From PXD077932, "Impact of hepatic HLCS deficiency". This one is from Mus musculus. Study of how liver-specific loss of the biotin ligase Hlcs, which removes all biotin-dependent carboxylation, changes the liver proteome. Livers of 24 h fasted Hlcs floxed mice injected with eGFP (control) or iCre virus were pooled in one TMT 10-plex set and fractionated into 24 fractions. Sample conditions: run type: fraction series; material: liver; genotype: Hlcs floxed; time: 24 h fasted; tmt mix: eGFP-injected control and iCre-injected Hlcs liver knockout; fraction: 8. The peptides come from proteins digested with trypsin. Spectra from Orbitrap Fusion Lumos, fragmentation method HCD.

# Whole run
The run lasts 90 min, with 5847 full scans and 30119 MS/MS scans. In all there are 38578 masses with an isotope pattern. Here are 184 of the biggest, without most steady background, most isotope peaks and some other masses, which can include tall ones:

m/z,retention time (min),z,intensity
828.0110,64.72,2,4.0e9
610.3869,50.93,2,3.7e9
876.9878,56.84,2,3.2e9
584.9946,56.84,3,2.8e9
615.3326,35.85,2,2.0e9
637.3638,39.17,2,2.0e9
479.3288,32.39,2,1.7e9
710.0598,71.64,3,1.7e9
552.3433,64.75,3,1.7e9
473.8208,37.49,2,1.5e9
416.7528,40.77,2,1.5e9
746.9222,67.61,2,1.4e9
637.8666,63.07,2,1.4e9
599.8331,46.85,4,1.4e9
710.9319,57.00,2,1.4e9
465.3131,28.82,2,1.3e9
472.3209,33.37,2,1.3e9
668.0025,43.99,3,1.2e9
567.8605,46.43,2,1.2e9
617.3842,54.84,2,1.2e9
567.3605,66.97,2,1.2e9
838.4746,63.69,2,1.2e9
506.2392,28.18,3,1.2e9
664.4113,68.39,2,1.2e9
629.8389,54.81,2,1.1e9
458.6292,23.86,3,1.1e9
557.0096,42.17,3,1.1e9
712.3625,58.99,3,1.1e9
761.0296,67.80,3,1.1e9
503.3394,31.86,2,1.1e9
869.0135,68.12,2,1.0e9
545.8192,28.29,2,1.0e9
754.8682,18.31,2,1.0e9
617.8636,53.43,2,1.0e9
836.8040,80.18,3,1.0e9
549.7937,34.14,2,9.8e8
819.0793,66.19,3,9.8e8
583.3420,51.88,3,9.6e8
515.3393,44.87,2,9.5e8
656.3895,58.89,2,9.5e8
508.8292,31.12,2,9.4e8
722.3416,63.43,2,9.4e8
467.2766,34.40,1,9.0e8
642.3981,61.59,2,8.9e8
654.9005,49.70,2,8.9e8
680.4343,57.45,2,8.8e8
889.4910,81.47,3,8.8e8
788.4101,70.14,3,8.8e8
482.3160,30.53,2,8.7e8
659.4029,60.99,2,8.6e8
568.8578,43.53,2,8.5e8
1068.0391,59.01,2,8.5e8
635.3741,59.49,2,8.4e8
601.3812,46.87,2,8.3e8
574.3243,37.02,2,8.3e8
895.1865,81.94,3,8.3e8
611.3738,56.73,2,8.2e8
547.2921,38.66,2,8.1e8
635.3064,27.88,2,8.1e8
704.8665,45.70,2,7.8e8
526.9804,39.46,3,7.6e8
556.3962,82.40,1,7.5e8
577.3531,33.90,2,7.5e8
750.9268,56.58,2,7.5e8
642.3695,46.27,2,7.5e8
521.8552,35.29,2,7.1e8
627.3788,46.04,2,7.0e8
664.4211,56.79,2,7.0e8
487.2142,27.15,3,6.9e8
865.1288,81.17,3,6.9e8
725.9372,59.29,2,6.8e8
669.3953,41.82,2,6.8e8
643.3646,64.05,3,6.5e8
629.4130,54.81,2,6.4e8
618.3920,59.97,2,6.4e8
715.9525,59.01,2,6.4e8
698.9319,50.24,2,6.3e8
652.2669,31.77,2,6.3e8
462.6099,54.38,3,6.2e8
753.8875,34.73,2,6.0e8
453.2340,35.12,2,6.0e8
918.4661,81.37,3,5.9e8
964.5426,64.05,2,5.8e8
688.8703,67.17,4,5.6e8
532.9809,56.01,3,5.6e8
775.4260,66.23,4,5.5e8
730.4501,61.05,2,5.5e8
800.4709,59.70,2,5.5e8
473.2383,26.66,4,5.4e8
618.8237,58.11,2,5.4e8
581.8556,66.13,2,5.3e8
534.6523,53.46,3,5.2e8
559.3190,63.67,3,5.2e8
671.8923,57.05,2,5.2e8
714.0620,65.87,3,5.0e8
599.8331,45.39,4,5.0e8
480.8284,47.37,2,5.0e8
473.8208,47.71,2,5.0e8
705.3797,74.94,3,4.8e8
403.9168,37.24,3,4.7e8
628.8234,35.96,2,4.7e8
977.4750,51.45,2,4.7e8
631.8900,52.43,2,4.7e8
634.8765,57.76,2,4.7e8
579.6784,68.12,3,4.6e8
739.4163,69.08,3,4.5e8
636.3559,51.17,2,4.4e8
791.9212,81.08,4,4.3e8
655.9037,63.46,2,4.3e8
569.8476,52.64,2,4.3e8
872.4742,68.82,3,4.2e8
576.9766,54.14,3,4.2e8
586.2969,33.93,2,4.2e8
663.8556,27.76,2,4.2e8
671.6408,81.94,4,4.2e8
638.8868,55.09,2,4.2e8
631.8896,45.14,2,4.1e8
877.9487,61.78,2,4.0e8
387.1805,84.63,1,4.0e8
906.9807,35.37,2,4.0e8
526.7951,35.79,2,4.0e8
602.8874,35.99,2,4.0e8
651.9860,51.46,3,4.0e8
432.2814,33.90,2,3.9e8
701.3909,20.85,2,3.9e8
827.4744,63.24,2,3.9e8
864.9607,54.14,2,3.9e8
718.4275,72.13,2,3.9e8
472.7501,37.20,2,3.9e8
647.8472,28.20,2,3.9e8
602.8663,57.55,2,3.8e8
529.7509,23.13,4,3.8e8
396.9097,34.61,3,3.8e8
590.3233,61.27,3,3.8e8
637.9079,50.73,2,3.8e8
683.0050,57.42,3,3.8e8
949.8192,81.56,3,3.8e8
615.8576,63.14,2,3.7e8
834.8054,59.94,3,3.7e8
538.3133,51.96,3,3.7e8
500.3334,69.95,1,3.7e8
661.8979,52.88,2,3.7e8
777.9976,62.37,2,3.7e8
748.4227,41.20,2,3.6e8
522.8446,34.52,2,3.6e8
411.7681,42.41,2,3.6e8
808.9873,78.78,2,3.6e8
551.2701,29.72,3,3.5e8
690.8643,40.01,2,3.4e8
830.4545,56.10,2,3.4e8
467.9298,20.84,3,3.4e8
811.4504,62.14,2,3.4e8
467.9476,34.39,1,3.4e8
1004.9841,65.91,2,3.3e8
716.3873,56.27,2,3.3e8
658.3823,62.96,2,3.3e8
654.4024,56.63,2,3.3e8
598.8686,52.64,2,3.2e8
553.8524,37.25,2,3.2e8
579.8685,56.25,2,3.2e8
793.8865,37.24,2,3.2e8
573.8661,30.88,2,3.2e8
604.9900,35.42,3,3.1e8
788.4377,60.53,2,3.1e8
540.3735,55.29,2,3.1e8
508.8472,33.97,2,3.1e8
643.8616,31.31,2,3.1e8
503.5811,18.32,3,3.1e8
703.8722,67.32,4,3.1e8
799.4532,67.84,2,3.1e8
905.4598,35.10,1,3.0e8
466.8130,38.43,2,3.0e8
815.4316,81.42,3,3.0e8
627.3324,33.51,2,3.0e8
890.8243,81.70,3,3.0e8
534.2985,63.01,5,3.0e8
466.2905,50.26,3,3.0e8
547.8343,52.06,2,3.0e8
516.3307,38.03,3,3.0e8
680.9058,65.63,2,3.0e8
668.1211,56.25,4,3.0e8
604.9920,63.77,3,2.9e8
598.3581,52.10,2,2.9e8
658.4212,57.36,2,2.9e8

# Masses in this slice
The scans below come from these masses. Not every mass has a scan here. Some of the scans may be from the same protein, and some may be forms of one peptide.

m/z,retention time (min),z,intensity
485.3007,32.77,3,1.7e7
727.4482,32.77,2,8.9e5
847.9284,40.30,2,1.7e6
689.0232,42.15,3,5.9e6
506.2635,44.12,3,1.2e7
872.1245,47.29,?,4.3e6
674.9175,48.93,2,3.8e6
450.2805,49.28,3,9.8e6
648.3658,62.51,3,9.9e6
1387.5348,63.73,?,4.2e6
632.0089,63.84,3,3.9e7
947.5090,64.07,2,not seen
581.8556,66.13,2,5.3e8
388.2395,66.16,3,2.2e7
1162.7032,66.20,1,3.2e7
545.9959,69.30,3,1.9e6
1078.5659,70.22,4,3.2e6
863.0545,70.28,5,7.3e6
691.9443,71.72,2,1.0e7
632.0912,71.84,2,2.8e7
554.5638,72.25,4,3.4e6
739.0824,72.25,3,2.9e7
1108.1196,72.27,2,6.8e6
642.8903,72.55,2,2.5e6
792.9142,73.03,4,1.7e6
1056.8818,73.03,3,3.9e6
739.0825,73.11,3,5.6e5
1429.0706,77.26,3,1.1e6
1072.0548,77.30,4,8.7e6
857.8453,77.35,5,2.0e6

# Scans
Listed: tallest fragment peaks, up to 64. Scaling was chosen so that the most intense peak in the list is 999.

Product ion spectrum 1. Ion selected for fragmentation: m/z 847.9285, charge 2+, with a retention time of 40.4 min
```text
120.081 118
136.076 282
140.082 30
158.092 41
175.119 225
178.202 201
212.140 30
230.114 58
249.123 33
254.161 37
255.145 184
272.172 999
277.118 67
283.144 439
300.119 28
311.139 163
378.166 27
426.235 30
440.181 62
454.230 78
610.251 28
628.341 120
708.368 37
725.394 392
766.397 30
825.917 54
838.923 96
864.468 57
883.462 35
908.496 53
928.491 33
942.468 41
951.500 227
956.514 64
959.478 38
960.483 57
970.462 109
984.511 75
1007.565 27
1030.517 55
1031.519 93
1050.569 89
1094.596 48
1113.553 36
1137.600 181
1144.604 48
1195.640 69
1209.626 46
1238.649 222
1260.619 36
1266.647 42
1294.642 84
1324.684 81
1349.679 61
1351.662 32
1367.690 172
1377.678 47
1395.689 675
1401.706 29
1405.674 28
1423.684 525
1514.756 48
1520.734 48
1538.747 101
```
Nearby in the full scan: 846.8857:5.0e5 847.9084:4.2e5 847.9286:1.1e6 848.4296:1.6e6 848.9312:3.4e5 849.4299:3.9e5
Proposed sequence: YFETSVSRPGLGEPR
P(correct): 99%
Competing matches: none found
Source protein: H-2 class I histocompatibility antigen, Q10 alpha chain (H2-Q10, P01898)
Peak annotations: 272.172 [y2]; 1395.689 [a13]; 1423.684 [b13]; 283.144 [a2]; 725.394 [y7]; 136.076 [immonium Y]; 951.500 [y9-17]; 175.119 [y1]; 1238.649 [y12-17]; 255.145 [y2-17]; 1137.600 [y11-17]; 1367.690 [y13-17]; 311.139 [b2]; 628.341 [y6]; 120.081 [immonium F]; 970.462 [b8]; 838.923 [prec-18(2+)]; 1050.569 [y10-17]; 1294.642 [b12]; 454.230 [internal-PGLGE]; 277.118 [internal-FE]; 440.181 [b3]; 864.468 [y8-17]; 1520.734 [b14]; 1514.756 [y14-17]; 1266.647 [a12]; 158.092 [y1-17]; 942.468 [a8]; 708.368 [y7-17]; 254.161 [y2-18]; 249.123 [internal-FE-28]; 766.397 [y14(2+)]; 1405.674 [b13-18]; 610.251 [b5-18]; 378.166 [internal-FET]

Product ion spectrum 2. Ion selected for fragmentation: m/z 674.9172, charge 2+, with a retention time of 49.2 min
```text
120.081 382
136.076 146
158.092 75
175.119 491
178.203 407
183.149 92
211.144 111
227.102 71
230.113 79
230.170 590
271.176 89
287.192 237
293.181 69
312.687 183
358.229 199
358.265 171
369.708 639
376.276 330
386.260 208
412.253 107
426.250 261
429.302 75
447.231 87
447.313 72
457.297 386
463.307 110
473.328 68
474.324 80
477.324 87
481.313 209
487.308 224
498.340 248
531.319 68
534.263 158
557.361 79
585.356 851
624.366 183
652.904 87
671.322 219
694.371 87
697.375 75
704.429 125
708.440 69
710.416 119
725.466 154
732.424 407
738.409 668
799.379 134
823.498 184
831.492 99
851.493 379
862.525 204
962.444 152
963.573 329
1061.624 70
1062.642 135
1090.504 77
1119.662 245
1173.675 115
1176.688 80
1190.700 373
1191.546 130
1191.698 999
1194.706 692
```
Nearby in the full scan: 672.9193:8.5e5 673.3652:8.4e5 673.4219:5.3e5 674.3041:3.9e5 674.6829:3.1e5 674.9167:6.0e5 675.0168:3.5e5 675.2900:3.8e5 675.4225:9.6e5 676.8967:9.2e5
Proposed sequence: (tmt)-GVTHNIPLLR
P(correct): 99%
Competing matches: none found
Source protein: Propionyl-CoA carboxylase alpha chain, mitochondrial (Pcca, Q91ZA3)
Peak annotations: 738.409 [b5]; 369.708 [b5(2+)]; 230.170 [tag ion]; 175.119 [y1]; 851.493 [b6]; 963.573 [y8]; 426.250 [b6(2+)]; 498.340 [y4]; 287.192 [b1]; 487.308 [b3]; 481.313 [y4-17]; 386.260 [b2]; 862.525 [y7]; 823.498 [a6]; 624.366 [b4]; 358.265 [a2]; 725.466 [y6]; 1062.642 [y9]; 710.416 [a5]; 271.176 [y2-17]; 158.092 [y1-17]; 1061.624 [b8]; 708.440 [y6-17]; 531.319 [b8(2+)]

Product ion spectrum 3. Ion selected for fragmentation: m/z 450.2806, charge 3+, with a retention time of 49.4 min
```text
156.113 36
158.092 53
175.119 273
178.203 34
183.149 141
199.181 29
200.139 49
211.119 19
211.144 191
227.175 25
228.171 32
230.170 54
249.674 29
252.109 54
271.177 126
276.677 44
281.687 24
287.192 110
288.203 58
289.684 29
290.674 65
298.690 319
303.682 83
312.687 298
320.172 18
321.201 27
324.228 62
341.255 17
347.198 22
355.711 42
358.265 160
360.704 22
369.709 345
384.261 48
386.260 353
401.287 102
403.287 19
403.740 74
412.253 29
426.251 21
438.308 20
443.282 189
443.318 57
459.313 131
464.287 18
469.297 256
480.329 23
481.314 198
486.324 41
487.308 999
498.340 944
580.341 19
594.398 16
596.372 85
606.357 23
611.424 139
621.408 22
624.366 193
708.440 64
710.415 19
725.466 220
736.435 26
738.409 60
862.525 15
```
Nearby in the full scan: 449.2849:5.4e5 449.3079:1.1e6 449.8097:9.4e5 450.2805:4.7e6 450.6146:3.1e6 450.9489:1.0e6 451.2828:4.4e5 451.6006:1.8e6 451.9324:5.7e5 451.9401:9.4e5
The same neutral mass as scan 2, at another charge and at about the same time. Recurring here: that scan's b4, b5, b5(2+), b6(2+), y1, y4, y6 and y7.
Proposed sequence: (tmt)-GVTHNIPLLR
P(correct): 99%
Competing matches: none found
Source protein: Propionyl-CoA carboxylase alpha chain, mitochondrial (Pcca, Q91ZA3)
Peak annotations: 487.308 [b3]; 498.340 [y4]; 386.260 [b2]; 369.709 [b5(2+)]; 312.687 [b4(2+)]; 175.119 [y1]; 469.297 [b3-18]; 725.466 [y6]; 481.314 [y4-17]; 624.366 [b4]; 211.144 [internal-IP]; 358.265 [a2]; 183.149 [internal-IP-28]; 611.424 [y5]; 459.313 [a3]; 271.177 [y2-17]; 287.192 [b1]; 401.287 [y3]; 596.372 [a4]; 303.682 [b4-18(2+)]; 708.440 [y6-17]; 324.228 [internal-IPL]; 738.409 [b5]; 288.203 [y2]; 252.109 [internal-HN]; 230.170 [tag ion]; 158.092 [y1-17]; 384.261 [y3-17]; 199.181 [internal-LL-28]; 249.674 [y4(2+)]; 227.175 [internal-LL]; 606.357 [b4-18]; 480.329 [y4-18]; 360.704 [b5-18(2+)]; 426.251 [b6(2+)]; 710.415 [a5]; 594.398 [y5-17]; 862.525 [y7]

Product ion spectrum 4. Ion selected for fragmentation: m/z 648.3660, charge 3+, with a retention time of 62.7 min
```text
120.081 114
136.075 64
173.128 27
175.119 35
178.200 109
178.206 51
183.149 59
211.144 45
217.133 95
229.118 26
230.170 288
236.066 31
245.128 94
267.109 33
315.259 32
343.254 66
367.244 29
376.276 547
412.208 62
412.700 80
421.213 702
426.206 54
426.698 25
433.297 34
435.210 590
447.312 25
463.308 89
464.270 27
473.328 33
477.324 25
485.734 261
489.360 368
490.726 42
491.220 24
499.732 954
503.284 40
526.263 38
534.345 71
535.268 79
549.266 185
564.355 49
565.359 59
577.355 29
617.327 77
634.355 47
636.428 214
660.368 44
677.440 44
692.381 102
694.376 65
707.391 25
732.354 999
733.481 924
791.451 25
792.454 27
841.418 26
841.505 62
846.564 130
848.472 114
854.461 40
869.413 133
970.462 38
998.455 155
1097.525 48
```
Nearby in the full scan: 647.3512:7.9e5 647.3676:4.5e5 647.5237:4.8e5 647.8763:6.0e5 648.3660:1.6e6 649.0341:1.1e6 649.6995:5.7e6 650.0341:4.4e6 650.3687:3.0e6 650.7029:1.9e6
Proposed sequence: (tmt)-LC(cam)NDHEVLPFIK(tmt)
P(correct): 99%
Competing matches: none found
Source protein: Heterogeneous nuclear ribonucleoprotein L-like (Hnrnpll, Q921F4)
Peak annotations: 732.354 [b4]; 499.732 [b6(2+)]; 733.481 [y4]; 435.210 [b5(2+)]; 376.276 [y1]; 489.360 [y2]; 230.170 [tag ion]; 636.428 [y3]; 549.266 [b7(2+)]; 998.455 [b6]; 869.413 [b5]; 846.564 [y5]; 120.081 [immonium F]; 217.133 [internal-PF-28]; 245.128 [internal-PF]; 617.327 [b3]; 343.254 [b1]; 183.149 [internal-LP-28]; 426.206 [b5-18(2+)]; 1097.525 [b7]; 211.144 [internal-LP]; 490.726 [b6-18(2+)]; 503.284 [b2]; 970.462 [a6]; 267.109 [internal-HE]; 315.259 [a1]; 367.244 [y4(2+)]; 229.118 [internal-EV]; 841.418 [a5]; 426.698 [b5-17(2+)]; 491.220 [b6-17(2+)]

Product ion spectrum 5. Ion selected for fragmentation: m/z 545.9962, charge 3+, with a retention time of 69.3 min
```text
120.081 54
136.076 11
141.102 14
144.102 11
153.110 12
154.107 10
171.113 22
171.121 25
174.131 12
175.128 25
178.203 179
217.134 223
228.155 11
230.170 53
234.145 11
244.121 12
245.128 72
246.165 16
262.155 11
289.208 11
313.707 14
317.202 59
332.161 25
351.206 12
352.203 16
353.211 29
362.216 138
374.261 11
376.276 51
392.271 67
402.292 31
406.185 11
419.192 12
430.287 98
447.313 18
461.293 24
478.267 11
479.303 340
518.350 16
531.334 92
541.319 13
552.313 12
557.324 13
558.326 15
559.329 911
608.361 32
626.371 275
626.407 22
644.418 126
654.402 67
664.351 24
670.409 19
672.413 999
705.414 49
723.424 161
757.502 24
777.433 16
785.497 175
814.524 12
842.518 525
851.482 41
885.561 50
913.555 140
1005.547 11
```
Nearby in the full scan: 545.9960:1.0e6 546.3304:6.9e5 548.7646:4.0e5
Proposed sequence: not identified

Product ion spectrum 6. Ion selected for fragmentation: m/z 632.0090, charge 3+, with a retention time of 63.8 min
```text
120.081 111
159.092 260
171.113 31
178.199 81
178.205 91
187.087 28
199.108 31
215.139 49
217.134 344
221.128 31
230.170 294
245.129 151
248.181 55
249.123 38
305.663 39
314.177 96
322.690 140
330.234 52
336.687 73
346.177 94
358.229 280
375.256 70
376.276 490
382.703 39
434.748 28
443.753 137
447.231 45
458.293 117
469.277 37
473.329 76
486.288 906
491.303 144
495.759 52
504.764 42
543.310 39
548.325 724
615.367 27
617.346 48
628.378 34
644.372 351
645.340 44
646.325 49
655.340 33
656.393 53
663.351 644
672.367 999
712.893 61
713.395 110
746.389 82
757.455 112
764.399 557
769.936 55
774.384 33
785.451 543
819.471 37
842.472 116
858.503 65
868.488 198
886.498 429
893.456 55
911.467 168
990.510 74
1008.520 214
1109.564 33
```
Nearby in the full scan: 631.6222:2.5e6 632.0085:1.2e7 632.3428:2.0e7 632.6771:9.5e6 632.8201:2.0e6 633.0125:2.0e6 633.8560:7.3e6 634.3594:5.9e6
Proposed sequence: (tmt)-QQWITPFTN(deam)GDK(tmt)
P(correct): 99%
Competing matches: none found
Source protein: Short-chain specific acyl-CoA dehydrogenase, mitochondrial (Acads, Q07417)
Peak annotations: 672.367 [b3]; 486.288 [b2]; 548.325 [y3]; 663.351 [y4]; 764.399 [y5]; 785.451 [b4]; 376.276 [y1]; 886.498 [b5]; 644.372 [a3]; 217.134 [internal-PF-28]; 230.170 [tag ion]; 358.229 [b1]; 159.092 [immonium W]; 1008.520 [y7]; 868.488 [b5-18]; 911.467 [y6]; 245.129 [internal-PF]; 491.303 [y2]; 458.293 [a2]; 757.455 [a4]; 120.081 [immonium F]; 346.177 [internal-TPF]; 746.389 [y5-18]; 990.510 [y7-18]; 858.503 [a5]; 893.456 [y6-18]; 330.234 [a1]; 495.759 [y7-18(2+)]; 646.325 [y4-17]; 215.139 [internal-IT]; 447.231 [y6-18(2+)]; 645.340 [y4-18]; 504.764 [y7(2+)]; 382.703 [y5(2+)]; 249.123 [internal-FT]; 1109.564 [y8]; 655.340 [b3-17]; 221.128 [internal-FT-28]; 171.113 [internal-TP-28]; 199.108 [internal-TP]

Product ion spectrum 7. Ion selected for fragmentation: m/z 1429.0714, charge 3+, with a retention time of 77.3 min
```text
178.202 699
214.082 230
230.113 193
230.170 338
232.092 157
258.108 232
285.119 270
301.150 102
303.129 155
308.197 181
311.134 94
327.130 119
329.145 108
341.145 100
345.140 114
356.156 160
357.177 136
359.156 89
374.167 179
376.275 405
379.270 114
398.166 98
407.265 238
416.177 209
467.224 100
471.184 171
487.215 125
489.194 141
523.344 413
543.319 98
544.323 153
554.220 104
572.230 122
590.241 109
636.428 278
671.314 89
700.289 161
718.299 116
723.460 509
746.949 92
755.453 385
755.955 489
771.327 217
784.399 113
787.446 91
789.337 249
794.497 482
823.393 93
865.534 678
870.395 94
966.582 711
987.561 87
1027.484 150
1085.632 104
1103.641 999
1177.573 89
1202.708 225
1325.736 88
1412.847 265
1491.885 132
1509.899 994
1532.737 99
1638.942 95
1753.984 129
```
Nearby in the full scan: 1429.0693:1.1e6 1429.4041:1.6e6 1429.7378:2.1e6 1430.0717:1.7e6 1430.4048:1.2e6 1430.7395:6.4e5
Proposed sequence: SGSAADTQAVADAVTYQLGFHSIELNEPPLVHTAASLFK(tmt)
P(correct): 99%
Competing matches: none found
Source protein: Proteasome subunit beta type-6 (Psmb6, Q60692)
Peak annotations: 1103.641 [y8]; 1509.899 [y12]; 966.582 [y7]; 865.534 [y6]; 723.460 [y4]; 755.955 [y12(2+) iso1]; 794.497 [y5]; 523.344 [y2]; 376.275 [y1]; 755.453 [y12(2+)]; 230.170 [tag ion]; 636.428 [y3]; 285.119 [b4-18]; 1412.847 [y11]; 789.337 [b9]; 407.265 [internal-PPLV]; 258.108 [internal-AAD]; 214.082 [b3-18]; 1202.708 [y9]; 771.327 [b9-18]; 416.177 [internal-ADTQ]; 230.113 [internal-TQ]; 308.197 [internal-PPL]; 374.167 [b5]; 471.184 [b6-18]; 700.289 [b8-18]; 356.156 [b5-18]; 232.092 [b3]; 303.129 [b4]; 544.323 [internal-PPLVH]; 489.194 [b6]; 357.177 [internal-ELN]; 1491.885 [y12-18]; 572.230 [b7-18]; 327.130 [internal-DTQ-18]; 718.299 [b8]; 345.140 [internal-DTQ]; 590.241 [b7]; 1085.632 [y8-18]; 301.150 [internal-TQA]; 467.224 [internal-HSIE]; 341.145 [internal-NEP]; 543.319 [y8-18(2+)]; 1638.942 [y13]; 870.395 [b10-18]; 359.156 [internal-AADT]

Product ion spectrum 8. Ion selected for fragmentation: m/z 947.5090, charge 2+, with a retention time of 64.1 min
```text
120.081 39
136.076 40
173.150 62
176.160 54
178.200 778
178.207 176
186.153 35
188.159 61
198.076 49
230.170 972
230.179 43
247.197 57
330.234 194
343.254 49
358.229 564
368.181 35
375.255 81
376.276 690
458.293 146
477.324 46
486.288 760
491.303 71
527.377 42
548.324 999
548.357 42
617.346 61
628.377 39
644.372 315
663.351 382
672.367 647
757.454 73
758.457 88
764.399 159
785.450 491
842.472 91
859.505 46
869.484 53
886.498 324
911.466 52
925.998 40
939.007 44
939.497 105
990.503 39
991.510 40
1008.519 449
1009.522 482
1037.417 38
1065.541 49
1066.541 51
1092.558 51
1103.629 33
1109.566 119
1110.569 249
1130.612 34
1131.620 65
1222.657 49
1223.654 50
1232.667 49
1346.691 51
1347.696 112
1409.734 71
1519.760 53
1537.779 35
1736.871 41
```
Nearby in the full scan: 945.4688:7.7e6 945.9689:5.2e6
Same neutral mass as scan 6, at another charge and at about the same time. Recurring here: that scan's y1, y2, y3, y4, y5, y6, y7 and y8.
Proposed sequence: (tmt)-QQWITPFTN(deam)GDK(tmt)
P(correct): 99%
Competing matches: none found
Source protein: Short-chain specific acyl-CoA dehydrogenase, mitochondrial (Acads, Q07417)
Peak annotations: 548.324 [y3]; 230.170 [tag ion]; 486.288 [b2]; 376.276 [y1]; 672.367 [b3]; 358.229 [b1]; 785.450 [b4]; 1009.522 [y7 iso1]; 1008.519 [y7]; 663.351 [y4]; 886.498 [b5]; 644.372 [a3]; 330.234 [a1]; 764.399 [y5]; 458.293 [a2]; 1109.566 [y8]; 757.454 [a4]; 491.303 [y2]; 1519.760 [y11-17]; 911.466 [y6]; 1346.691 [b9]; 1223.654 [y9 iso1]; 1222.657 [y9]; 991.510 [y7-18 iso1]; 990.503 [y7-18]; 120.081 [immonium F]; 1130.612 [b7]

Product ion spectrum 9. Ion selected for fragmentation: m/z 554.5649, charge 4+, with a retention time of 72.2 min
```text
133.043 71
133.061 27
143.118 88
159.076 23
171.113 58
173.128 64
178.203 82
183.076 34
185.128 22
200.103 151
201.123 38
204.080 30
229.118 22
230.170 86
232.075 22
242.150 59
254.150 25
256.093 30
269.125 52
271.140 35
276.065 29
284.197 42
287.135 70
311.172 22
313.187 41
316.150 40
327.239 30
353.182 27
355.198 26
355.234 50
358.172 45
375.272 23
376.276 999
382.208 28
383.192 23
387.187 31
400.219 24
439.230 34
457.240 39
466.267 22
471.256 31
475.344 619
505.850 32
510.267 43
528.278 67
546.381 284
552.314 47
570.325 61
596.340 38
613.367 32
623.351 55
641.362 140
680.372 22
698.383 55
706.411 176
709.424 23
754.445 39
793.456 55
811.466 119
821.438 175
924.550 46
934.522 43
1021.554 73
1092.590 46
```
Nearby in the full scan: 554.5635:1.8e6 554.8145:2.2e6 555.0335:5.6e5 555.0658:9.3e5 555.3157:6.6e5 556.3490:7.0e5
Proposed sequence: IGIASQALGIAQASLDC(cam)AVK(tmt)
P(correct): 99%
Competing matches: none found
Source protein: Short-chain specific acyl-CoA dehydrogenase, mitochondrial (Acads, Q07417)
Peak annotations: 376.276 [y1]; 475.344 [y2]; 546.381 [y3]; 706.411 [y4]; 821.438 [y5]; 200.103 [internal-QA]; 641.362 [b7]; 811.466 [b9]; 143.118 [a2]; 230.170 [tag ion]; 1021.554 [y7]; 133.043 [immonium C(cam)]; 287.135 [internal-ASQ]; 173.128 [internal-SL-28]; 570.325 [b6]; 242.150 [internal-GIA]; 171.113 [b2]; 623.351 [b7-18]; 793.456 [b9-18]; 269.125 [internal-ASQ-18]; 355.234 [b4]; 552.314 [b6-18]; 1092.590 [y8]; 924.550 [b10]; 358.172 [internal-ASQA]; 934.522 [y6]; 284.197 [b3]; 313.187 [internal-QAL]; 316.150 [internal-SLD]; 754.445 [b8]; 201.123 [internal-SL]; 271.140 [internal-AQA]; 613.367 [a7]; 387.187 [internal-ASLD]; 327.239 [a4]; 204.080 [internal-C(cam)A-28]; 276.065 [internal-DC(cam)]; 400.219 [internal-IASQ]; 159.076 [internal-AS]; 229.118 [internal-LD]; 185.128 [internal-IA]; 232.075 [internal-C(cam)A]

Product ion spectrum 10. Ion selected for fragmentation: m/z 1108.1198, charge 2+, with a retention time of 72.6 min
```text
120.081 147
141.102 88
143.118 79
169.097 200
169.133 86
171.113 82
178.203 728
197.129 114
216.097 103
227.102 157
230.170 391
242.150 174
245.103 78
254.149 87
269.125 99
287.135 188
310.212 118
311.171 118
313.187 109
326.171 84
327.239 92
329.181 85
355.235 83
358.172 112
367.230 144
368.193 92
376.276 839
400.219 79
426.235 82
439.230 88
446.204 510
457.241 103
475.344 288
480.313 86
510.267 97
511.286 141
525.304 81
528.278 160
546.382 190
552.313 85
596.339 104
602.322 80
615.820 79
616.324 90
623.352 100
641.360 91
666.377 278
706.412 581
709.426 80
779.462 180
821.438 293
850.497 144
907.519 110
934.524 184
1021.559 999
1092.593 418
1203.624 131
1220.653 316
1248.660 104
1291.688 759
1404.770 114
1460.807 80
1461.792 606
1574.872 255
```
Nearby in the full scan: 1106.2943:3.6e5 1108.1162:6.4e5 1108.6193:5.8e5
The same neutral mass as scan 9, in a different charge state and at about the same time. The peaks in common include scan 9's y1, y2, y3, y4, y5, y6, y7 and y8.
Proposed sequence: IGIASQALGIAQASLDC(cam)AVK(tmt)
P(correct): 98%
Competing matches: none found
Source protein: Short-chain specific acyl-CoA dehydrogenase, mitochondrial (Acads, Q07417)
Peak annotations: 1021.559 [y7]; 376.276 [y1]; 1291.688 [y10]; 1461.792 [y12]; 706.412 [y4]; 1092.593 [y8]; 230.170 [tag ion]; 1220.653 [y9]; 821.438 [y5]; 475.344 [y2]; 1574.872 [y13]; 546.382 [y3]; 287.135 [internal-ASQ]; 934.524 [y6]; 242.150 [internal-GIA]; 1203.624 [y9-17]; 1404.770 [y11]; 358.172 [internal-ASQA]; 907.519 [b10-17]; 313.187 [internal-QAL]; 216.097 [internal-SQ]; 623.352 [b7-18]; 269.125 [internal-ASQ-18]; 327.239 [a4]; 641.360 [b7]; 552.313 [b6-18]; 329.181 [internal-GIAS]; 355.235 [b4]; 171.113 [b2]; 400.219 [internal-IASQ]; 143.118 [a2]

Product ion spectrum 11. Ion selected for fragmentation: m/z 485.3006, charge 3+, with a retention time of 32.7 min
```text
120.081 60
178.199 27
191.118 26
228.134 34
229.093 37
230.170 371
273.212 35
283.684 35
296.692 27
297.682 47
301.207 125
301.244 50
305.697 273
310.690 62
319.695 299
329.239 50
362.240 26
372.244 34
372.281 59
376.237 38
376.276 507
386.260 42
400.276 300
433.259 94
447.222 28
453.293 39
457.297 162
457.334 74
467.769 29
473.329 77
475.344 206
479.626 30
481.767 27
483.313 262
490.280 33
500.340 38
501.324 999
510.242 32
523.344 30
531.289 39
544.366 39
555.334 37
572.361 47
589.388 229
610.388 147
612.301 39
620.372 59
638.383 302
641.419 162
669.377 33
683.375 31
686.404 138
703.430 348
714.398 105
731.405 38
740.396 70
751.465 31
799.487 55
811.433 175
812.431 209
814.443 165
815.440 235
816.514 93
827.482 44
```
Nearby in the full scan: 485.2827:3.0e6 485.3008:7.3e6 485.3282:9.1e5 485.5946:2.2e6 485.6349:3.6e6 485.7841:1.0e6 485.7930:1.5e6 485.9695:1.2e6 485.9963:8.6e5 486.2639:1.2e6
Proposed sequence: (tmt)-AVTHLNNVK(tmt)
P(correct): 99%
Competing matches: none found
Source protein: Heterogeneous nuclear ribonucleoprotein L-like (Hnrnpll, Q921F4)
Peak annotations: 501.324 [b3]; 376.276 [y1]; 230.170 [tag ion]; 703.430 [y4]; 638.383 [b4]; 400.276 [b2]; 319.695 [b4(2+)]; 483.313 [b3-18]; 589.388 [y3]; 475.344 [y2]; 610.388 [a4]; 686.404 [y4-17]; 301.207 [b1]; 433.259 [b6(2+)]; 816.514 [y5]; 473.329 [a3]; 457.334 [y2-18]; 310.690 [b4-18(2+)]; 372.281 [a2]; 620.372 [b4-18]; 799.487 [y5-17]; 572.361 [y3-17]; 376.237 [b5(2+)]; 229.093 [internal-NN]; 273.212 [a1]; 228.134 [internal-LN]; 490.280 [b7(2+)]; 751.465 [b5]; 479.626 [prec-17(3+)]; 481.767 [b7-17(2+)]

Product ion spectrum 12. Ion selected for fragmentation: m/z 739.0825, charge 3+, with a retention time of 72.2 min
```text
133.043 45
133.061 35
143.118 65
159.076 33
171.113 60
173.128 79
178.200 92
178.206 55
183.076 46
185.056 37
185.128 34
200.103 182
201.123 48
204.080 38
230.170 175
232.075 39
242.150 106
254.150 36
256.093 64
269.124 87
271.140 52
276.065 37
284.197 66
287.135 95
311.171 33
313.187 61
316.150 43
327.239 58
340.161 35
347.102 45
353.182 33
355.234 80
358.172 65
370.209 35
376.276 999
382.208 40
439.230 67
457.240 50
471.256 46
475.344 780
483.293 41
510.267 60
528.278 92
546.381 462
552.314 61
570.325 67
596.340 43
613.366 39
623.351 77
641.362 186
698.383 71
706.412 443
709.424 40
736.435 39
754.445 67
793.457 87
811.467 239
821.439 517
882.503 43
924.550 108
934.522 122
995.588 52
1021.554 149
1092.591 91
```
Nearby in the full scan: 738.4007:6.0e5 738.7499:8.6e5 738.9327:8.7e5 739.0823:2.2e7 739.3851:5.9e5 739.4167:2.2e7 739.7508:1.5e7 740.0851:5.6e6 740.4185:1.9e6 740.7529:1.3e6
The same neutral mass as scan 10, at another charge and at about the same time. Shared peaks include that scan's y1, y2, y3, y4, y5, y6, y7 and y8.
Proposed sequence: IGIASQALGIAQASLDC(cam)AVK(tmt)
P(correct): 98%
Competing matches: none found
Source protein: Short-chain specific acyl-CoA dehydrogenase, mitochondrial (Acads, Q07417)
Peak annotations: 376.276 [y1]; 475.344 [y2]; 821.439 [y5]; 546.381 [y3]; 706.412 [y4]; 811.467 [b9]; 641.362 [b7]; 200.103 [internal-QA]; 230.170 [tag ion]; 1021.554 [y7]; 934.522 [y6]; 924.550 [b10]; 242.150 [internal-GIA]; 287.135 [internal-ASQ]; 1092.591 [y8]; 793.457 [b9-18]; 269.124 [internal-ASQ-18]; 355.234 [b4]; 173.128 [internal-SL-28]; 623.351 [b7-18]; 754.445 [b8]; 570.325 [b6]; 284.197 [b3]; 358.172 [internal-ASQA]; 143.118 [a2]; 313.187 [internal-QAL]; 552.314 [b6-18]; 171.113 [b2]; 327.239 [a4]; 995.588 [b11]; 271.140 [internal-AQA]; 201.123 [internal-SL]; 133.043 [immonium C(cam)]; 347.102 [internal-DC(cam)A]; 316.150 [internal-SLD]; 736.435 [b8-18]; 613.366 [a7]; 232.075 [internal-C(cam)A]; 204.080 [internal-C(cam)A-28]; 276.065 [internal-DC(cam)]; 370.209 [internal-QALG]; 185.128 [internal-IA]; 159.076 [internal-AS]

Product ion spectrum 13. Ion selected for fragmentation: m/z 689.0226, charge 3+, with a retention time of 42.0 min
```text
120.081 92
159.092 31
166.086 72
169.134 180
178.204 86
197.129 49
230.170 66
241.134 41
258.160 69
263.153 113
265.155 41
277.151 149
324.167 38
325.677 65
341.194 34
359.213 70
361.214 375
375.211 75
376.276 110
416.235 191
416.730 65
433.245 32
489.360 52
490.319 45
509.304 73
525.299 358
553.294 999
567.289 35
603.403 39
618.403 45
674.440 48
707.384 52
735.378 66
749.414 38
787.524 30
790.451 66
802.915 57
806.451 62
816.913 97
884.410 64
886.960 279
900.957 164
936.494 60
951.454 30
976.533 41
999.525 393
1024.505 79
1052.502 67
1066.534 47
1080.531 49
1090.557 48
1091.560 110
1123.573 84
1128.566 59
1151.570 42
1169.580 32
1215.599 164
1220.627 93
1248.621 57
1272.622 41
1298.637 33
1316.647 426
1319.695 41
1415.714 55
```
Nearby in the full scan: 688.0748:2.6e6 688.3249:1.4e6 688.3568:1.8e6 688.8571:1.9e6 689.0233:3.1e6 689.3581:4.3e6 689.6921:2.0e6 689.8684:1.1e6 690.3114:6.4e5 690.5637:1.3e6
Proposed sequence: none found

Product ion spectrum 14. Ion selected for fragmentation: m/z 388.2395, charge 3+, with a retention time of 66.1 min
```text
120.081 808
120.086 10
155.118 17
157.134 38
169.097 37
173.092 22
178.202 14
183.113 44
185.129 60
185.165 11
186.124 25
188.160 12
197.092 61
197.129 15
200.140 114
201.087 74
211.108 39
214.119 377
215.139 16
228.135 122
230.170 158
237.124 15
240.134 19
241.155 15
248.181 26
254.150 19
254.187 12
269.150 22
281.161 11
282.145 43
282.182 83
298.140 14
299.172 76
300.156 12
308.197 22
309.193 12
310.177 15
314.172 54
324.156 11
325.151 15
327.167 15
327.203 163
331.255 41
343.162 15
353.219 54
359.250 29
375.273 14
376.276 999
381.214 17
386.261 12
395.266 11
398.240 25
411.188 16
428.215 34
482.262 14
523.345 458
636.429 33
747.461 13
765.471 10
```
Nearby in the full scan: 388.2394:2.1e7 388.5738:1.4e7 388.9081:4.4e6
Proposed sequence: VNLAELFK(tmt)
P(correct): 99%
Competing matches: none found
Source protein: Peroxiredoxin-5, mitochondrial (Prdx5, P99029)
Peak annotations: 376.276 [y1]; 120.081 [immonium F]; 523.345 [y2]; 214.119 [b2]; 327.203 [b3]; 230.170 [tag ion]; 228.135 [internal-NL]; 200.140 [internal-NL-28]; 299.172 [internal-NLA]; 201.087 [internal-AE]; 197.092 [b2-17]; 185.129 [internal-LA]; 314.172 [internal-LAE]; 157.134 [internal-LA-28]; 428.215 [internal-NLAE]; 636.429 [y3]; 359.250 [y1-17]; 186.124 [a2]; 398.240 [b4]; 173.092 [internal-AE-28]; 381.214 [b4-17]; 310.177 [b3-17]; 747.461 [y4-18]; 309.193 [b3-18]; 765.471 [y4]

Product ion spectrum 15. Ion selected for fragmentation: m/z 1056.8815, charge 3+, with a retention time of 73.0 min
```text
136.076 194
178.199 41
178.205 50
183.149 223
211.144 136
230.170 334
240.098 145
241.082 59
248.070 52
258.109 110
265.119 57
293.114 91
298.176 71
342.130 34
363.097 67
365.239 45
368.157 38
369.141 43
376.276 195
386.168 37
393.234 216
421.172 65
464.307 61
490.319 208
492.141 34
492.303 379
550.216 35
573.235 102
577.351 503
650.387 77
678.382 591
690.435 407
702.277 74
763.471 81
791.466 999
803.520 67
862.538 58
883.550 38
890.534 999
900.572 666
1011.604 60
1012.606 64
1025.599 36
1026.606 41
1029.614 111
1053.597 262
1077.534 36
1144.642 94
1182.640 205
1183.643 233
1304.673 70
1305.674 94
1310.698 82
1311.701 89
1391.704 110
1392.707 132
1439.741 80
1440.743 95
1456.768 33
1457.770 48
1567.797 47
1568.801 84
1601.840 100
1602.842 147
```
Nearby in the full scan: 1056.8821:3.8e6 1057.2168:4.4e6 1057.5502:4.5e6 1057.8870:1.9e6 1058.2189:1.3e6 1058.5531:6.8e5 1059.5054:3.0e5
Proposed sequence: (tmt)-YVWLVYEQEQPLSC(cam)DEPILSNK(tmt)
P(correct): 99%
Competing matches: none found
Source protein: Phosphatidylethanolamine-binding protein 1 (Pebp1, P70296)
Peak annotations: 890.534 [b5]; 791.466 [b4]; 900.572 [y6]; 678.382 [b3]; 577.351 [y3]; 690.435 [y4]; 492.303 [b2]; 230.170 [tag ion]; 1053.597 [b6]; 1183.643 [b7 iso1]; 183.149 [internal-PL-28]; 393.234 [b1]; 490.319 [y2]; 1182.640 [b7]; 376.276 [y1]; 136.076 [immonium Y]; 1602.842 [y12 iso1]; 240.098 [internal-EQ-18]; 211.144 [internal-PL]; 1392.707 [y10 iso1]; 1029.614 [y7]; 1391.704 [y10]; 258.109 [internal-EQ]; 573.235 [internal-PLSC(cam)D]; 1601.840 [y12]; 1440.743 [b9 iso1]; 1305.674 [y9 iso1]; 1144.642 [y8]; 293.114 [internal-YE]; 1311.701 [b8 iso1]; 1568.801 [b10 iso1]; 1310.698 [b8]; 763.471 [a4]; 1439.741 [b9]; 650.387 [a3]; 702.277 [internal-PLSC(cam)DE]; 298.176 [internal-PLS]; 1304.673 [y9]; 803.520 [y5]; 363.097 [internal-SC(cam)D]; 421.172 [internal-YEQ]; 1012.606 [y7-18 iso1]; 464.307 [a2]; 1011.604 [y7-18]; 862.538 [a5]; 265.119 [internal-YE-28]; 248.070 [internal-SC(cam)]; 1567.797 [b10]; 365.239 [a1]; 1026.606 [a6 iso1]; 883.550 [y6-17]; 368.157 [internal-QEQ-18]; 386.168 [internal-QEQ]; 1025.599 [a6]; 550.216 [internal-YEQE]; 492.141 [internal-SC(cam)DE]; 342.130 [internal-DEP]

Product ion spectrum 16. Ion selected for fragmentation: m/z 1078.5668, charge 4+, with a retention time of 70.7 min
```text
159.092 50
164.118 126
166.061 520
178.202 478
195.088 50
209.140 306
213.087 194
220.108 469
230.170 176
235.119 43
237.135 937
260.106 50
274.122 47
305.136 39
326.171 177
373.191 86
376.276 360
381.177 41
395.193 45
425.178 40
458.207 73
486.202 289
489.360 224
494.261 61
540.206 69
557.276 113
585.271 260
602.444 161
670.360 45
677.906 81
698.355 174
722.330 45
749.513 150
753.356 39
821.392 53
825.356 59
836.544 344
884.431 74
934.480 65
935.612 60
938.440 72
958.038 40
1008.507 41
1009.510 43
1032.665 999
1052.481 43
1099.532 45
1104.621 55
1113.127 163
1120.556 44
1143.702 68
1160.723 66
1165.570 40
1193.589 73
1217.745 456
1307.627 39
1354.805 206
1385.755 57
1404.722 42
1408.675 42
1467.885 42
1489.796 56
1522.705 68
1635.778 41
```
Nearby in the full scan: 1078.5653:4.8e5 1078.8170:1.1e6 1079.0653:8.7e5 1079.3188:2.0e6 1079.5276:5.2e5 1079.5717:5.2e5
Proposed sequence: VHPDLC(cam)VIWVDAHTDINTPLTTSSGNLHGQPVSFLLK(tmt)
P(correct): 99%
Competing matches: none found
Source protein: Arginase-1 (Arg1, Q61176)
Peak annotations: 1032.665 [y7]; 237.135 [b2]; 1217.745 [y9]; 376.276 [y1]; 836.544 [y5]; 209.140 [a2]; 486.202 [internal-PDLC(cam)]; 585.271 [internal-PDLC(cam)V]; 489.360 [y2]; 1354.805 [y10]; 213.087 [internal-PD]; 326.171 [internal-PDL]; 230.170 [tag ion]; 698.355 [internal-PDLC(cam)VI]; 1113.127 [y19(2+)]; 602.444 [y3]; 749.513 [y4]; 373.191 [internal-LC(cam)V]; 677.906 [y10(2+)]; 1143.702 [y8-17]; 1160.723 [y8]; 934.480 [b8]; 935.612 [y6]; 1104.621 [y19-17(2+)]; 821.392 [b7]; 159.092 [immonium W]; 260.106 [internal-C(cam)V]; 195.088 [internal-HG]; 274.122 [internal-LC(cam)]; 722.330 [b6]; 1120.556 [b9]; 235.119 [internal-HP]; 1404.722 [y36(3+)]; 1467.885 [y11]; 425.178 [internal-DAHT]

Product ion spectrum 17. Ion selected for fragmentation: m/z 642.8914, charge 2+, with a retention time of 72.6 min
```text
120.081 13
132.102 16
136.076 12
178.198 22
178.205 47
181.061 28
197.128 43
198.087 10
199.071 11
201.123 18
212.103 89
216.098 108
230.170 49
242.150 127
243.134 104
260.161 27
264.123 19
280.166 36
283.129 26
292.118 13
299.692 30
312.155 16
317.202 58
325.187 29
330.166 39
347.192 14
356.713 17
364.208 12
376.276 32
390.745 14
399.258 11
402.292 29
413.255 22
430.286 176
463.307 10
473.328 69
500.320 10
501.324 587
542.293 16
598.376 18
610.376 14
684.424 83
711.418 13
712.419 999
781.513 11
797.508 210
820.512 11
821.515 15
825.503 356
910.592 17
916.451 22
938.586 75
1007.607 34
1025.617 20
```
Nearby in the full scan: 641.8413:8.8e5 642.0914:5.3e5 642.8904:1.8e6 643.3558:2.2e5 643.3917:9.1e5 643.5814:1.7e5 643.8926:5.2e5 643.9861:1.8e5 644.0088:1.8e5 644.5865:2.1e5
Proposed sequence: (tmt)-SLAPNILSQL
P(correct): 99%
Competing matches: none found
Source protein: Peroxiredoxin-5, mitochondrial (Prdx5, P99029)
Peak annotations: 712.419 [b5]; 501.324 [b3]; 825.503 [b6]; 797.508 [a6]; 430.286 [b2]; 242.150 [y2-18]; 216.098 [internal-SQ]; 243.134 [y2-17]; 212.103 [internal-PN]; 684.424 [a5]; 938.586 [b7]; 473.328 [a3]; 317.202 [b1]; 230.170 [tag ion]; 330.166 [y3-17]; 1007.607 [b8-18]; 325.187 [internal-PNI]; 402.292 [a2]; 260.161 [y2]; 1025.617 [b8]; 598.376 [b4]; 201.123 [internal-LS]; 910.592 [a7]; 132.102 [y1]; 347.192 [y3]; 198.087 [internal-SQ-18]

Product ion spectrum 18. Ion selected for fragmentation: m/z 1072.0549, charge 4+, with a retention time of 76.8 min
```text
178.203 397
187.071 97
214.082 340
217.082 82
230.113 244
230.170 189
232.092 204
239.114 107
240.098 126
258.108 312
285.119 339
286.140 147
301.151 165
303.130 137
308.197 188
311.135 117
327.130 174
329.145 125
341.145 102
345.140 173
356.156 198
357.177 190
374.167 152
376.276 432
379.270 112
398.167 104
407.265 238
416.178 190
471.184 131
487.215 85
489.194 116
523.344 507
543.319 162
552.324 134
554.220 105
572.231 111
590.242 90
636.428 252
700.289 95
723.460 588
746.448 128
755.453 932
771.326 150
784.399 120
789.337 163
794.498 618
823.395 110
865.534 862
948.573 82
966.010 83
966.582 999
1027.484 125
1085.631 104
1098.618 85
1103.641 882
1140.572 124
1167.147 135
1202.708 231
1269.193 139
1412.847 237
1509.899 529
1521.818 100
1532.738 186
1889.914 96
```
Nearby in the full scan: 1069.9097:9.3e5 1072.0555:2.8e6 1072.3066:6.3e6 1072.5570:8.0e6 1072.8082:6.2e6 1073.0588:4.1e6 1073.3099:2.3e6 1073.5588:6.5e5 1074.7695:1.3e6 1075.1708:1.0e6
The same neutral mass as scan 7, in a different charge state and at about the same time. The peaks in common include scan 7's y5, y6, y7, y8, y9, y11, y12 and y12(2+).
Proposed sequence: SGSAADTQAVADAVTYQLGFHSIELNEPPLVHTAASLFK(tmt)
P(correct): 90%
Competing matches: none found
Source protein: Proteasome subunit beta type-6 (Psmb6, Q60692)
Peak annotations: 966.582 [y7]; 755.453 [y12(2+)]; 1103.641 [y8]; 865.534 [y6]; 794.498 [y5]; 723.460 [y4]; 1509.899 [y12]; 523.344 [y2]; 376.276 [y1]; 214.082 [b3-18]; 285.119 [b4-18]; 258.108 [internal-AAD]; 636.428 [y3]; 230.113 [internal-TQ]; 407.265 [internal-PPLV]; 1412.847 [y11]; 1202.708 [y9]; 232.092 [b3]; 356.156 [b5-18]; 357.177 [internal-ELN]; 416.178 [internal-ADTQ]; 230.170 [tag ion]; 308.197 [internal-PPL]; 327.130 [internal-DTQ-18]; 345.140 [internal-DTQ]; 301.151 [internal-TQA]; 789.337 [b9]; 543.319 [y8-18(2+)]; 374.167 [b5]; 771.326 [b9-18]; 286.140 [internal-VAD]; 303.130 [b4]; 552.324 [y8(2+)]; 471.184 [b6-18]; 746.448 [y12-18(2+)]; 489.194 [b6]; 572.231 [b7-18]; 239.114 [internal-HT]; 1085.631 [y8-18]; 341.145 [internal-NEP]; 187.071 [internal-AD]; 700.289 [b8-18]; 590.242 [b7]; 948.573 [y7-18]; 217.082 [internal-DT]

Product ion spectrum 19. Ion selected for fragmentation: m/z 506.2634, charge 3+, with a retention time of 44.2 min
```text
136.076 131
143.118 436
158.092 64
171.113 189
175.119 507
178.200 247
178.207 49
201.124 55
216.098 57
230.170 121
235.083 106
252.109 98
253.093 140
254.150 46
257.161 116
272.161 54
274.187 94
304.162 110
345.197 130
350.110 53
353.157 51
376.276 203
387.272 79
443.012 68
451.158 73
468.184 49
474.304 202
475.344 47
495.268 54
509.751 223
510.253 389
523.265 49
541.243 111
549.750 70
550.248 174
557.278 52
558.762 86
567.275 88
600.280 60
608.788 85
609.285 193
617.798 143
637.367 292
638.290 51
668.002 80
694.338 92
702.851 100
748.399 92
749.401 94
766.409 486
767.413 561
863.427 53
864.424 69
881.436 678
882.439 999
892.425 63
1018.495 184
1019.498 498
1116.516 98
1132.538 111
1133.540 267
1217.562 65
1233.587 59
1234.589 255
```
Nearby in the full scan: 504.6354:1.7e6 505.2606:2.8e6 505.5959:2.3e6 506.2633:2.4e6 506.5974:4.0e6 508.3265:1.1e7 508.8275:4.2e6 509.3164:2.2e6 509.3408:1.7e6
Proposed sequence: unidentified

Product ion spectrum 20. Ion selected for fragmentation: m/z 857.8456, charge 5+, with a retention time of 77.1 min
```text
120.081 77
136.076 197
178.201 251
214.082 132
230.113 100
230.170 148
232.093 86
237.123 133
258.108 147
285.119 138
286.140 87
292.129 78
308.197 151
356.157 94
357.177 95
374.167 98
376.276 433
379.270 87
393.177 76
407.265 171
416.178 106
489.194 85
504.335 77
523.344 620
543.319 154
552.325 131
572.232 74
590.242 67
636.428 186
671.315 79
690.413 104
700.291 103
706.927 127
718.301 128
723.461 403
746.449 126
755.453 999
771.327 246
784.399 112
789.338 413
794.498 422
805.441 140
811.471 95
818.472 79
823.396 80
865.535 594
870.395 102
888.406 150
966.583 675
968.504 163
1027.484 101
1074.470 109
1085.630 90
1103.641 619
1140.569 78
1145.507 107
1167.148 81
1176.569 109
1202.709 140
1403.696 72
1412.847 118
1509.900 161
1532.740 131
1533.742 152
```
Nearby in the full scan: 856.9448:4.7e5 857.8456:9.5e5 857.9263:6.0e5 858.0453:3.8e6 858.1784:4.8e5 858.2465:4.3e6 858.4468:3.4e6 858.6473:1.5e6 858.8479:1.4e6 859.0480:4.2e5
The same neutral mass as scan 7, at another charge and at about the same time. The peaks in common include that scan's y5, y6, y7, y8, y9, y11, y12 and y12(2+).
Proposed sequence: SGSAADTQAVADAVTYQLGFHSIELNEPPLVHTAASLFK(tmt)
P(correct): 99%
Competing matches: none found
Source protein: Proteasome subunit beta type-6 (Psmb6, Q60692)
Peak annotations: 755.453 [y12(2+)]; 966.583 [y7]; 523.344 [y2]; 1103.641 [y8]; 865.535 [y6]; 376.276 [y1]; 794.498 [y5]; 789.338 [b9]; 723.461 [y4]; 771.327 [b9-18]; 136.076 [immonium Y]; 636.428 [y3]; 407.265 [internal-PPLV]; 1509.900 [y12]; 543.319 [y8-18(2+)]; 1533.742 [b30-17(2+)]; 308.197 [internal-PPL]; 888.406 [b10]; 230.170 [tag ion]; 258.108 [internal-AAD]; 1202.709 [y9]; 285.119 [b4-18]; 214.082 [b3-18]; 552.325 [y8(2+)]; 718.301 [b8]; 706.927 [y11(2+)]; 746.449 [y12-18(2+)]; 1412.847 [y11]; 1074.470 [b12]; 1145.507 [b13]; 416.178 [internal-ADTQ]; 700.291 [b8-18]; 870.395 [b10-18]; 230.113 [internal-TQ]; 374.167 [b5]; 357.177 [internal-ELN]; 356.157 [b5-18]; 1085.630 [y8-18]; 286.140 [internal-VAD]; 232.093 [b3]; 489.194 [b6]; 292.129 [internal-YQ]; 120.081 [immonium F]; 393.177 [internal-TYQ]; 572.232 [b7-18]; 590.242 [b7]

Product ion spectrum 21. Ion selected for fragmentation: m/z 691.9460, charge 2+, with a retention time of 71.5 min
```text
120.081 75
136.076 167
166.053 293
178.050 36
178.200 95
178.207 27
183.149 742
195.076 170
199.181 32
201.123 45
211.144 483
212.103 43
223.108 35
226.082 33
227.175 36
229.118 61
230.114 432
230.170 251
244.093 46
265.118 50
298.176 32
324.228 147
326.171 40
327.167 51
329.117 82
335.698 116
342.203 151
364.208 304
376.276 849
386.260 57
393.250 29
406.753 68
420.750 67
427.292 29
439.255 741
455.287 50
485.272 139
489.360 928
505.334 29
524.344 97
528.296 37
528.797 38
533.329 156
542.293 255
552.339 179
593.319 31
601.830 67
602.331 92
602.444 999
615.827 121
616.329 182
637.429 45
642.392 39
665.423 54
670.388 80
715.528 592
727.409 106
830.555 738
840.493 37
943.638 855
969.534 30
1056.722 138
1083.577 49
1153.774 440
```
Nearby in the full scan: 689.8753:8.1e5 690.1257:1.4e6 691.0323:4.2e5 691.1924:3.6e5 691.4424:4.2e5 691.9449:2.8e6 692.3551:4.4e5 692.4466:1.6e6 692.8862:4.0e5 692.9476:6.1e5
Proposed sequence: TQPILDILLK(tmt)
P(correct): 99%
Competing matches: none found
Source protein: Calcium-binding protein 39 (Cab39, Q06138)
Peak annotations: 602.444 [y3]; 489.360 [y2]; 943.638 [y6]; 376.276 [y1]; 183.149 [internal-PI-28]; 439.255 [internal-PILD]; 830.555 [y5]; 715.528 [y4]; 211.144 [internal-PI]; 1153.774 [y8]; 230.114 [b2]; 230.170 [tag ion]; 552.339 [internal-PILDI]; 342.203 [internal-ILD]; 324.228 [internal-PIL]; 1056.722 [y7]; 229.118 [internal-LD]; 665.423 [internal-PILDIL]; 327.167 [b3]; 455.287 [internal-ILDI]; 201.123 [internal-LD-28]; 212.103 [b2-18]; 227.175 [internal-IL]; 199.181 [internal-IL-28]

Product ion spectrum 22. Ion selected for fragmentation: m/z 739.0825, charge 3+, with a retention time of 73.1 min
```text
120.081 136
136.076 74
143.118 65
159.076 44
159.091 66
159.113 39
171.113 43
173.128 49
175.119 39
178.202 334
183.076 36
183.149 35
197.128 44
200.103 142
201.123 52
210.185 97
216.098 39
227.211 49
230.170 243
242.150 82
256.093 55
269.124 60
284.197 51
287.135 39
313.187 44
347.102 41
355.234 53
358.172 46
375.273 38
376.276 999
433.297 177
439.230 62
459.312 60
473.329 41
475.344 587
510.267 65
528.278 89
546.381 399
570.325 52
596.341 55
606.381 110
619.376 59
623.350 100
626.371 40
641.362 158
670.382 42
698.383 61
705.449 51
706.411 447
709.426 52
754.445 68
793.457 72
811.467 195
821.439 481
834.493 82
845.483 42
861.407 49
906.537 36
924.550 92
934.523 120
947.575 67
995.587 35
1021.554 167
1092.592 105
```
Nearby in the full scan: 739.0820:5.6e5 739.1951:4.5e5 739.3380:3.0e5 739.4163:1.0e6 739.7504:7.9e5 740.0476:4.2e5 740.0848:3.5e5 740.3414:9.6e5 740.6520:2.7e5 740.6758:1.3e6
The same precursor as scan 12. The peaks in common include scan 12's y1, y2, y3, y4, y5, y6, y7 and y8.
Proposed sequence: IGIASQALGIAQASLDC(cam)AVK(tmt)
P(correct): 99%
Competing matches: none found
Source protein: Short-chain specific acyl-CoA dehydrogenase, mitochondrial (Acads, Q07417)
Peak annotations: 376.276 [y1]; 475.344 [y2]; 821.439 [y5]; 706.411 [y4]; 546.381 [y3]; 230.170 [tag ion]; 811.467 [b9]; 1021.554 [y7]; 641.362 [b7]; 200.103 [internal-QA]; 934.523 [y6]; 1092.592 [y8]; 623.350 [b7-18]; 924.550 [b10]; 242.150 [internal-GIA]; 793.457 [b9-18]; 754.445 [b8]; 143.118 [a2]; 269.124 [internal-ASQ-18]; 355.234 [b4]; 201.123 [internal-SL]; 570.325 [b6]; 284.197 [b3]; 173.128 [internal-SL-28]; 358.172 [internal-ASQA]; 313.187 [internal-QAL]; 159.076 [internal-AS]; 171.113 [b2]; 347.102 [internal-DC(cam)A]; 216.098 [internal-SQ]; 287.135 [internal-ASQ]; 906.537 [b10-18]; 995.587 [b11]

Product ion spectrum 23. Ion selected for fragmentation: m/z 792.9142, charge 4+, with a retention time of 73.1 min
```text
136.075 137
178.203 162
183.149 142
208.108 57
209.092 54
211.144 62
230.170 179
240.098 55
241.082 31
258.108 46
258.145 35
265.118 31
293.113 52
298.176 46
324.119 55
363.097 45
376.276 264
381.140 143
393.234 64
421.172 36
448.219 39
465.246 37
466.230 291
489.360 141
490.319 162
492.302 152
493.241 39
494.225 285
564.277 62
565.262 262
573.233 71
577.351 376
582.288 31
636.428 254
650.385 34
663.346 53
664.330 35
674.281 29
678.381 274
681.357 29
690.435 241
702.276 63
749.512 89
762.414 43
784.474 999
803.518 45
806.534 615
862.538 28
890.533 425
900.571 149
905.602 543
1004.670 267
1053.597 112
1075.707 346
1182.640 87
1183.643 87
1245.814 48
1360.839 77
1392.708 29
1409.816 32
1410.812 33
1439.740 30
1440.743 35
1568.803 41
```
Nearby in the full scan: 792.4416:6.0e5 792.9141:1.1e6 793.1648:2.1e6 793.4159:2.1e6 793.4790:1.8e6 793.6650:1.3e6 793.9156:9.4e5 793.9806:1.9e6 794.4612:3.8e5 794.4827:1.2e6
The same neutral mass as scan 15, at another charge and at about the same time. Recurring here: that scan's b7, b9, y1, y2, y3, y4, y5 and y6.
Proposed sequence: (tmt)-YVWLVYEQEQPLSC(cam)DEPILSNK(tmt)
P(correct): 99%
Competing matches: none found
Source protein: Phosphatidylethanolamine-binding protein 1 (Pebp1, P70296)
Peak annotations: 890.533 [b5]; 577.351 [y3]; 678.381 [b3]; 376.276 [y1]; 690.435 [y4]; 230.170 [tag ion]; 490.319 [y2]; 492.302 [b2]; 900.571 [y6]; 136.075 [immonium Y]; 1053.597 [b6]; 1182.640 [b7]; 1183.643 [b7 iso1]; 573.233 [internal-PLSC(cam)D]; 393.234 [b1]; 702.276 [internal-PLSC(cam)DE]; 298.176 [internal-PLS]; 803.518 [y5]; 363.097 [internal-SC(cam)D]; 421.172 [internal-YEQ]; 1440.743 [b9 iso1]; 650.385 [a3]; 1439.740 [b9]; 862.538 [a5]

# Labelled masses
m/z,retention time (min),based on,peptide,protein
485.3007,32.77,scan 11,(tmt)-AVTHLNNVK(tmt),Hnrnpll
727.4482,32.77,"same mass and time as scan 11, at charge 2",(tmt)-AVTHLNNVK(tmt),Hnrnpll
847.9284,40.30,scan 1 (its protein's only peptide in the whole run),YFETSVSRPGLGEPR,H2-Q10 (rests on one peptide)
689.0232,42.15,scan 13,unlabelled,-
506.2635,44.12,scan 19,unlabelled,-
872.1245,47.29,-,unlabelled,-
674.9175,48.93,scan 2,(tmt)-GVTHNIPLLR,Pcca
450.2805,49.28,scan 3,(tmt)-GVTHNIPLLR,Pcca
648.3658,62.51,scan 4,(tmt)-LC(cam)NDHEVLPFIK(tmt),Hnrnpll
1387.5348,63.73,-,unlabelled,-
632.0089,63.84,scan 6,(tmt)-QQWITPFTN(deam)GDK(tmt),Acads
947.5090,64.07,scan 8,(tmt)-QQWITPFTN(deam)GDK(tmt),Acads
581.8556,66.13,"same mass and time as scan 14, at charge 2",VNLAELFK(tmt),Prdx5
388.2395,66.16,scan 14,VNLAELFK(tmt),Prdx5
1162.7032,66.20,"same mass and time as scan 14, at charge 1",VNLAELFK(tmt),Prdx5
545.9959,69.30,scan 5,unlabelled,-
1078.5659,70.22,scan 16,VHPDLC(cam)VIWVDAHTDINTPLTTSSGNLHGQPVSFLLK(tmt),Arg1
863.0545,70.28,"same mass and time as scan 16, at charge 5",VHPDLC(cam)VIWVDAHTDINTPLTTSSGNLHGQPVSFLLK(tmt),Arg1
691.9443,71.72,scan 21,TQPILDILLK(tmt),Cab39
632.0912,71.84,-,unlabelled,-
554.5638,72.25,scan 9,IGIASQALGIAQASLDC(cam)AVK(tmt),Acads
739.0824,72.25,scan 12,IGIASQALGIAQASLDC(cam)AVK(tmt),Acads
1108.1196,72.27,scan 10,IGIASQALGIAQASLDC(cam)AVK(tmt),Acads
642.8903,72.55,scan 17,(tmt)-SLAPNILSQL,Prdx5
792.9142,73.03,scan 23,(tmt)-YVWLVYEQEQPLSC(cam)DEPILSNK(tmt),Pebp1
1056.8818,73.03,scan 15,(tmt)-YVWLVYEQEQPLSC(cam)DEPILSNK(tmt),Pebp1
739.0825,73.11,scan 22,IGIASQALGIAQASLDC(cam)AVK(tmt),Acads
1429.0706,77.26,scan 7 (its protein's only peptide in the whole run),SGSAADTQAVADAVTYQLGFHSIELNEPPLVHTAASLFK(tmt),Psmb6 (rests on one peptide)
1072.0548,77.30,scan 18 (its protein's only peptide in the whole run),SGSAADTQAVADAVTYQLGFHSIELNEPPLVHTAASLFK(tmt),Psmb6 (rests on one peptide)
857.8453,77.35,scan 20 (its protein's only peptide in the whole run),SGSAADTQAVADAVTYQLGFHSIELNEPPLVHTAASLFK(tmt),Psmb6 (rests on one peptide)

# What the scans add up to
- Scans 4 and 11: 2 peptides of Heterogeneous nuclear ribonucleoprotein L-like (Hnrnpll, Q921F4). These scans cover residues 437-445 and 522-533 of its 591 residues.
- Scans 6, 8, 9, 10, 12 and 22: 2 peptides of Short-chain specific acyl-CoA dehydrogenase, mitochondrial (Acads, Q07417). These scans cover residues 137-148 and 273-292 of its 412 residues.
- Scans 14 and 17: 2 peptides of Peroxiredoxin-5, mitochondrial (Prdx5, P99029). These scans cover residues 72-79 and 201-210 of its 210 residues.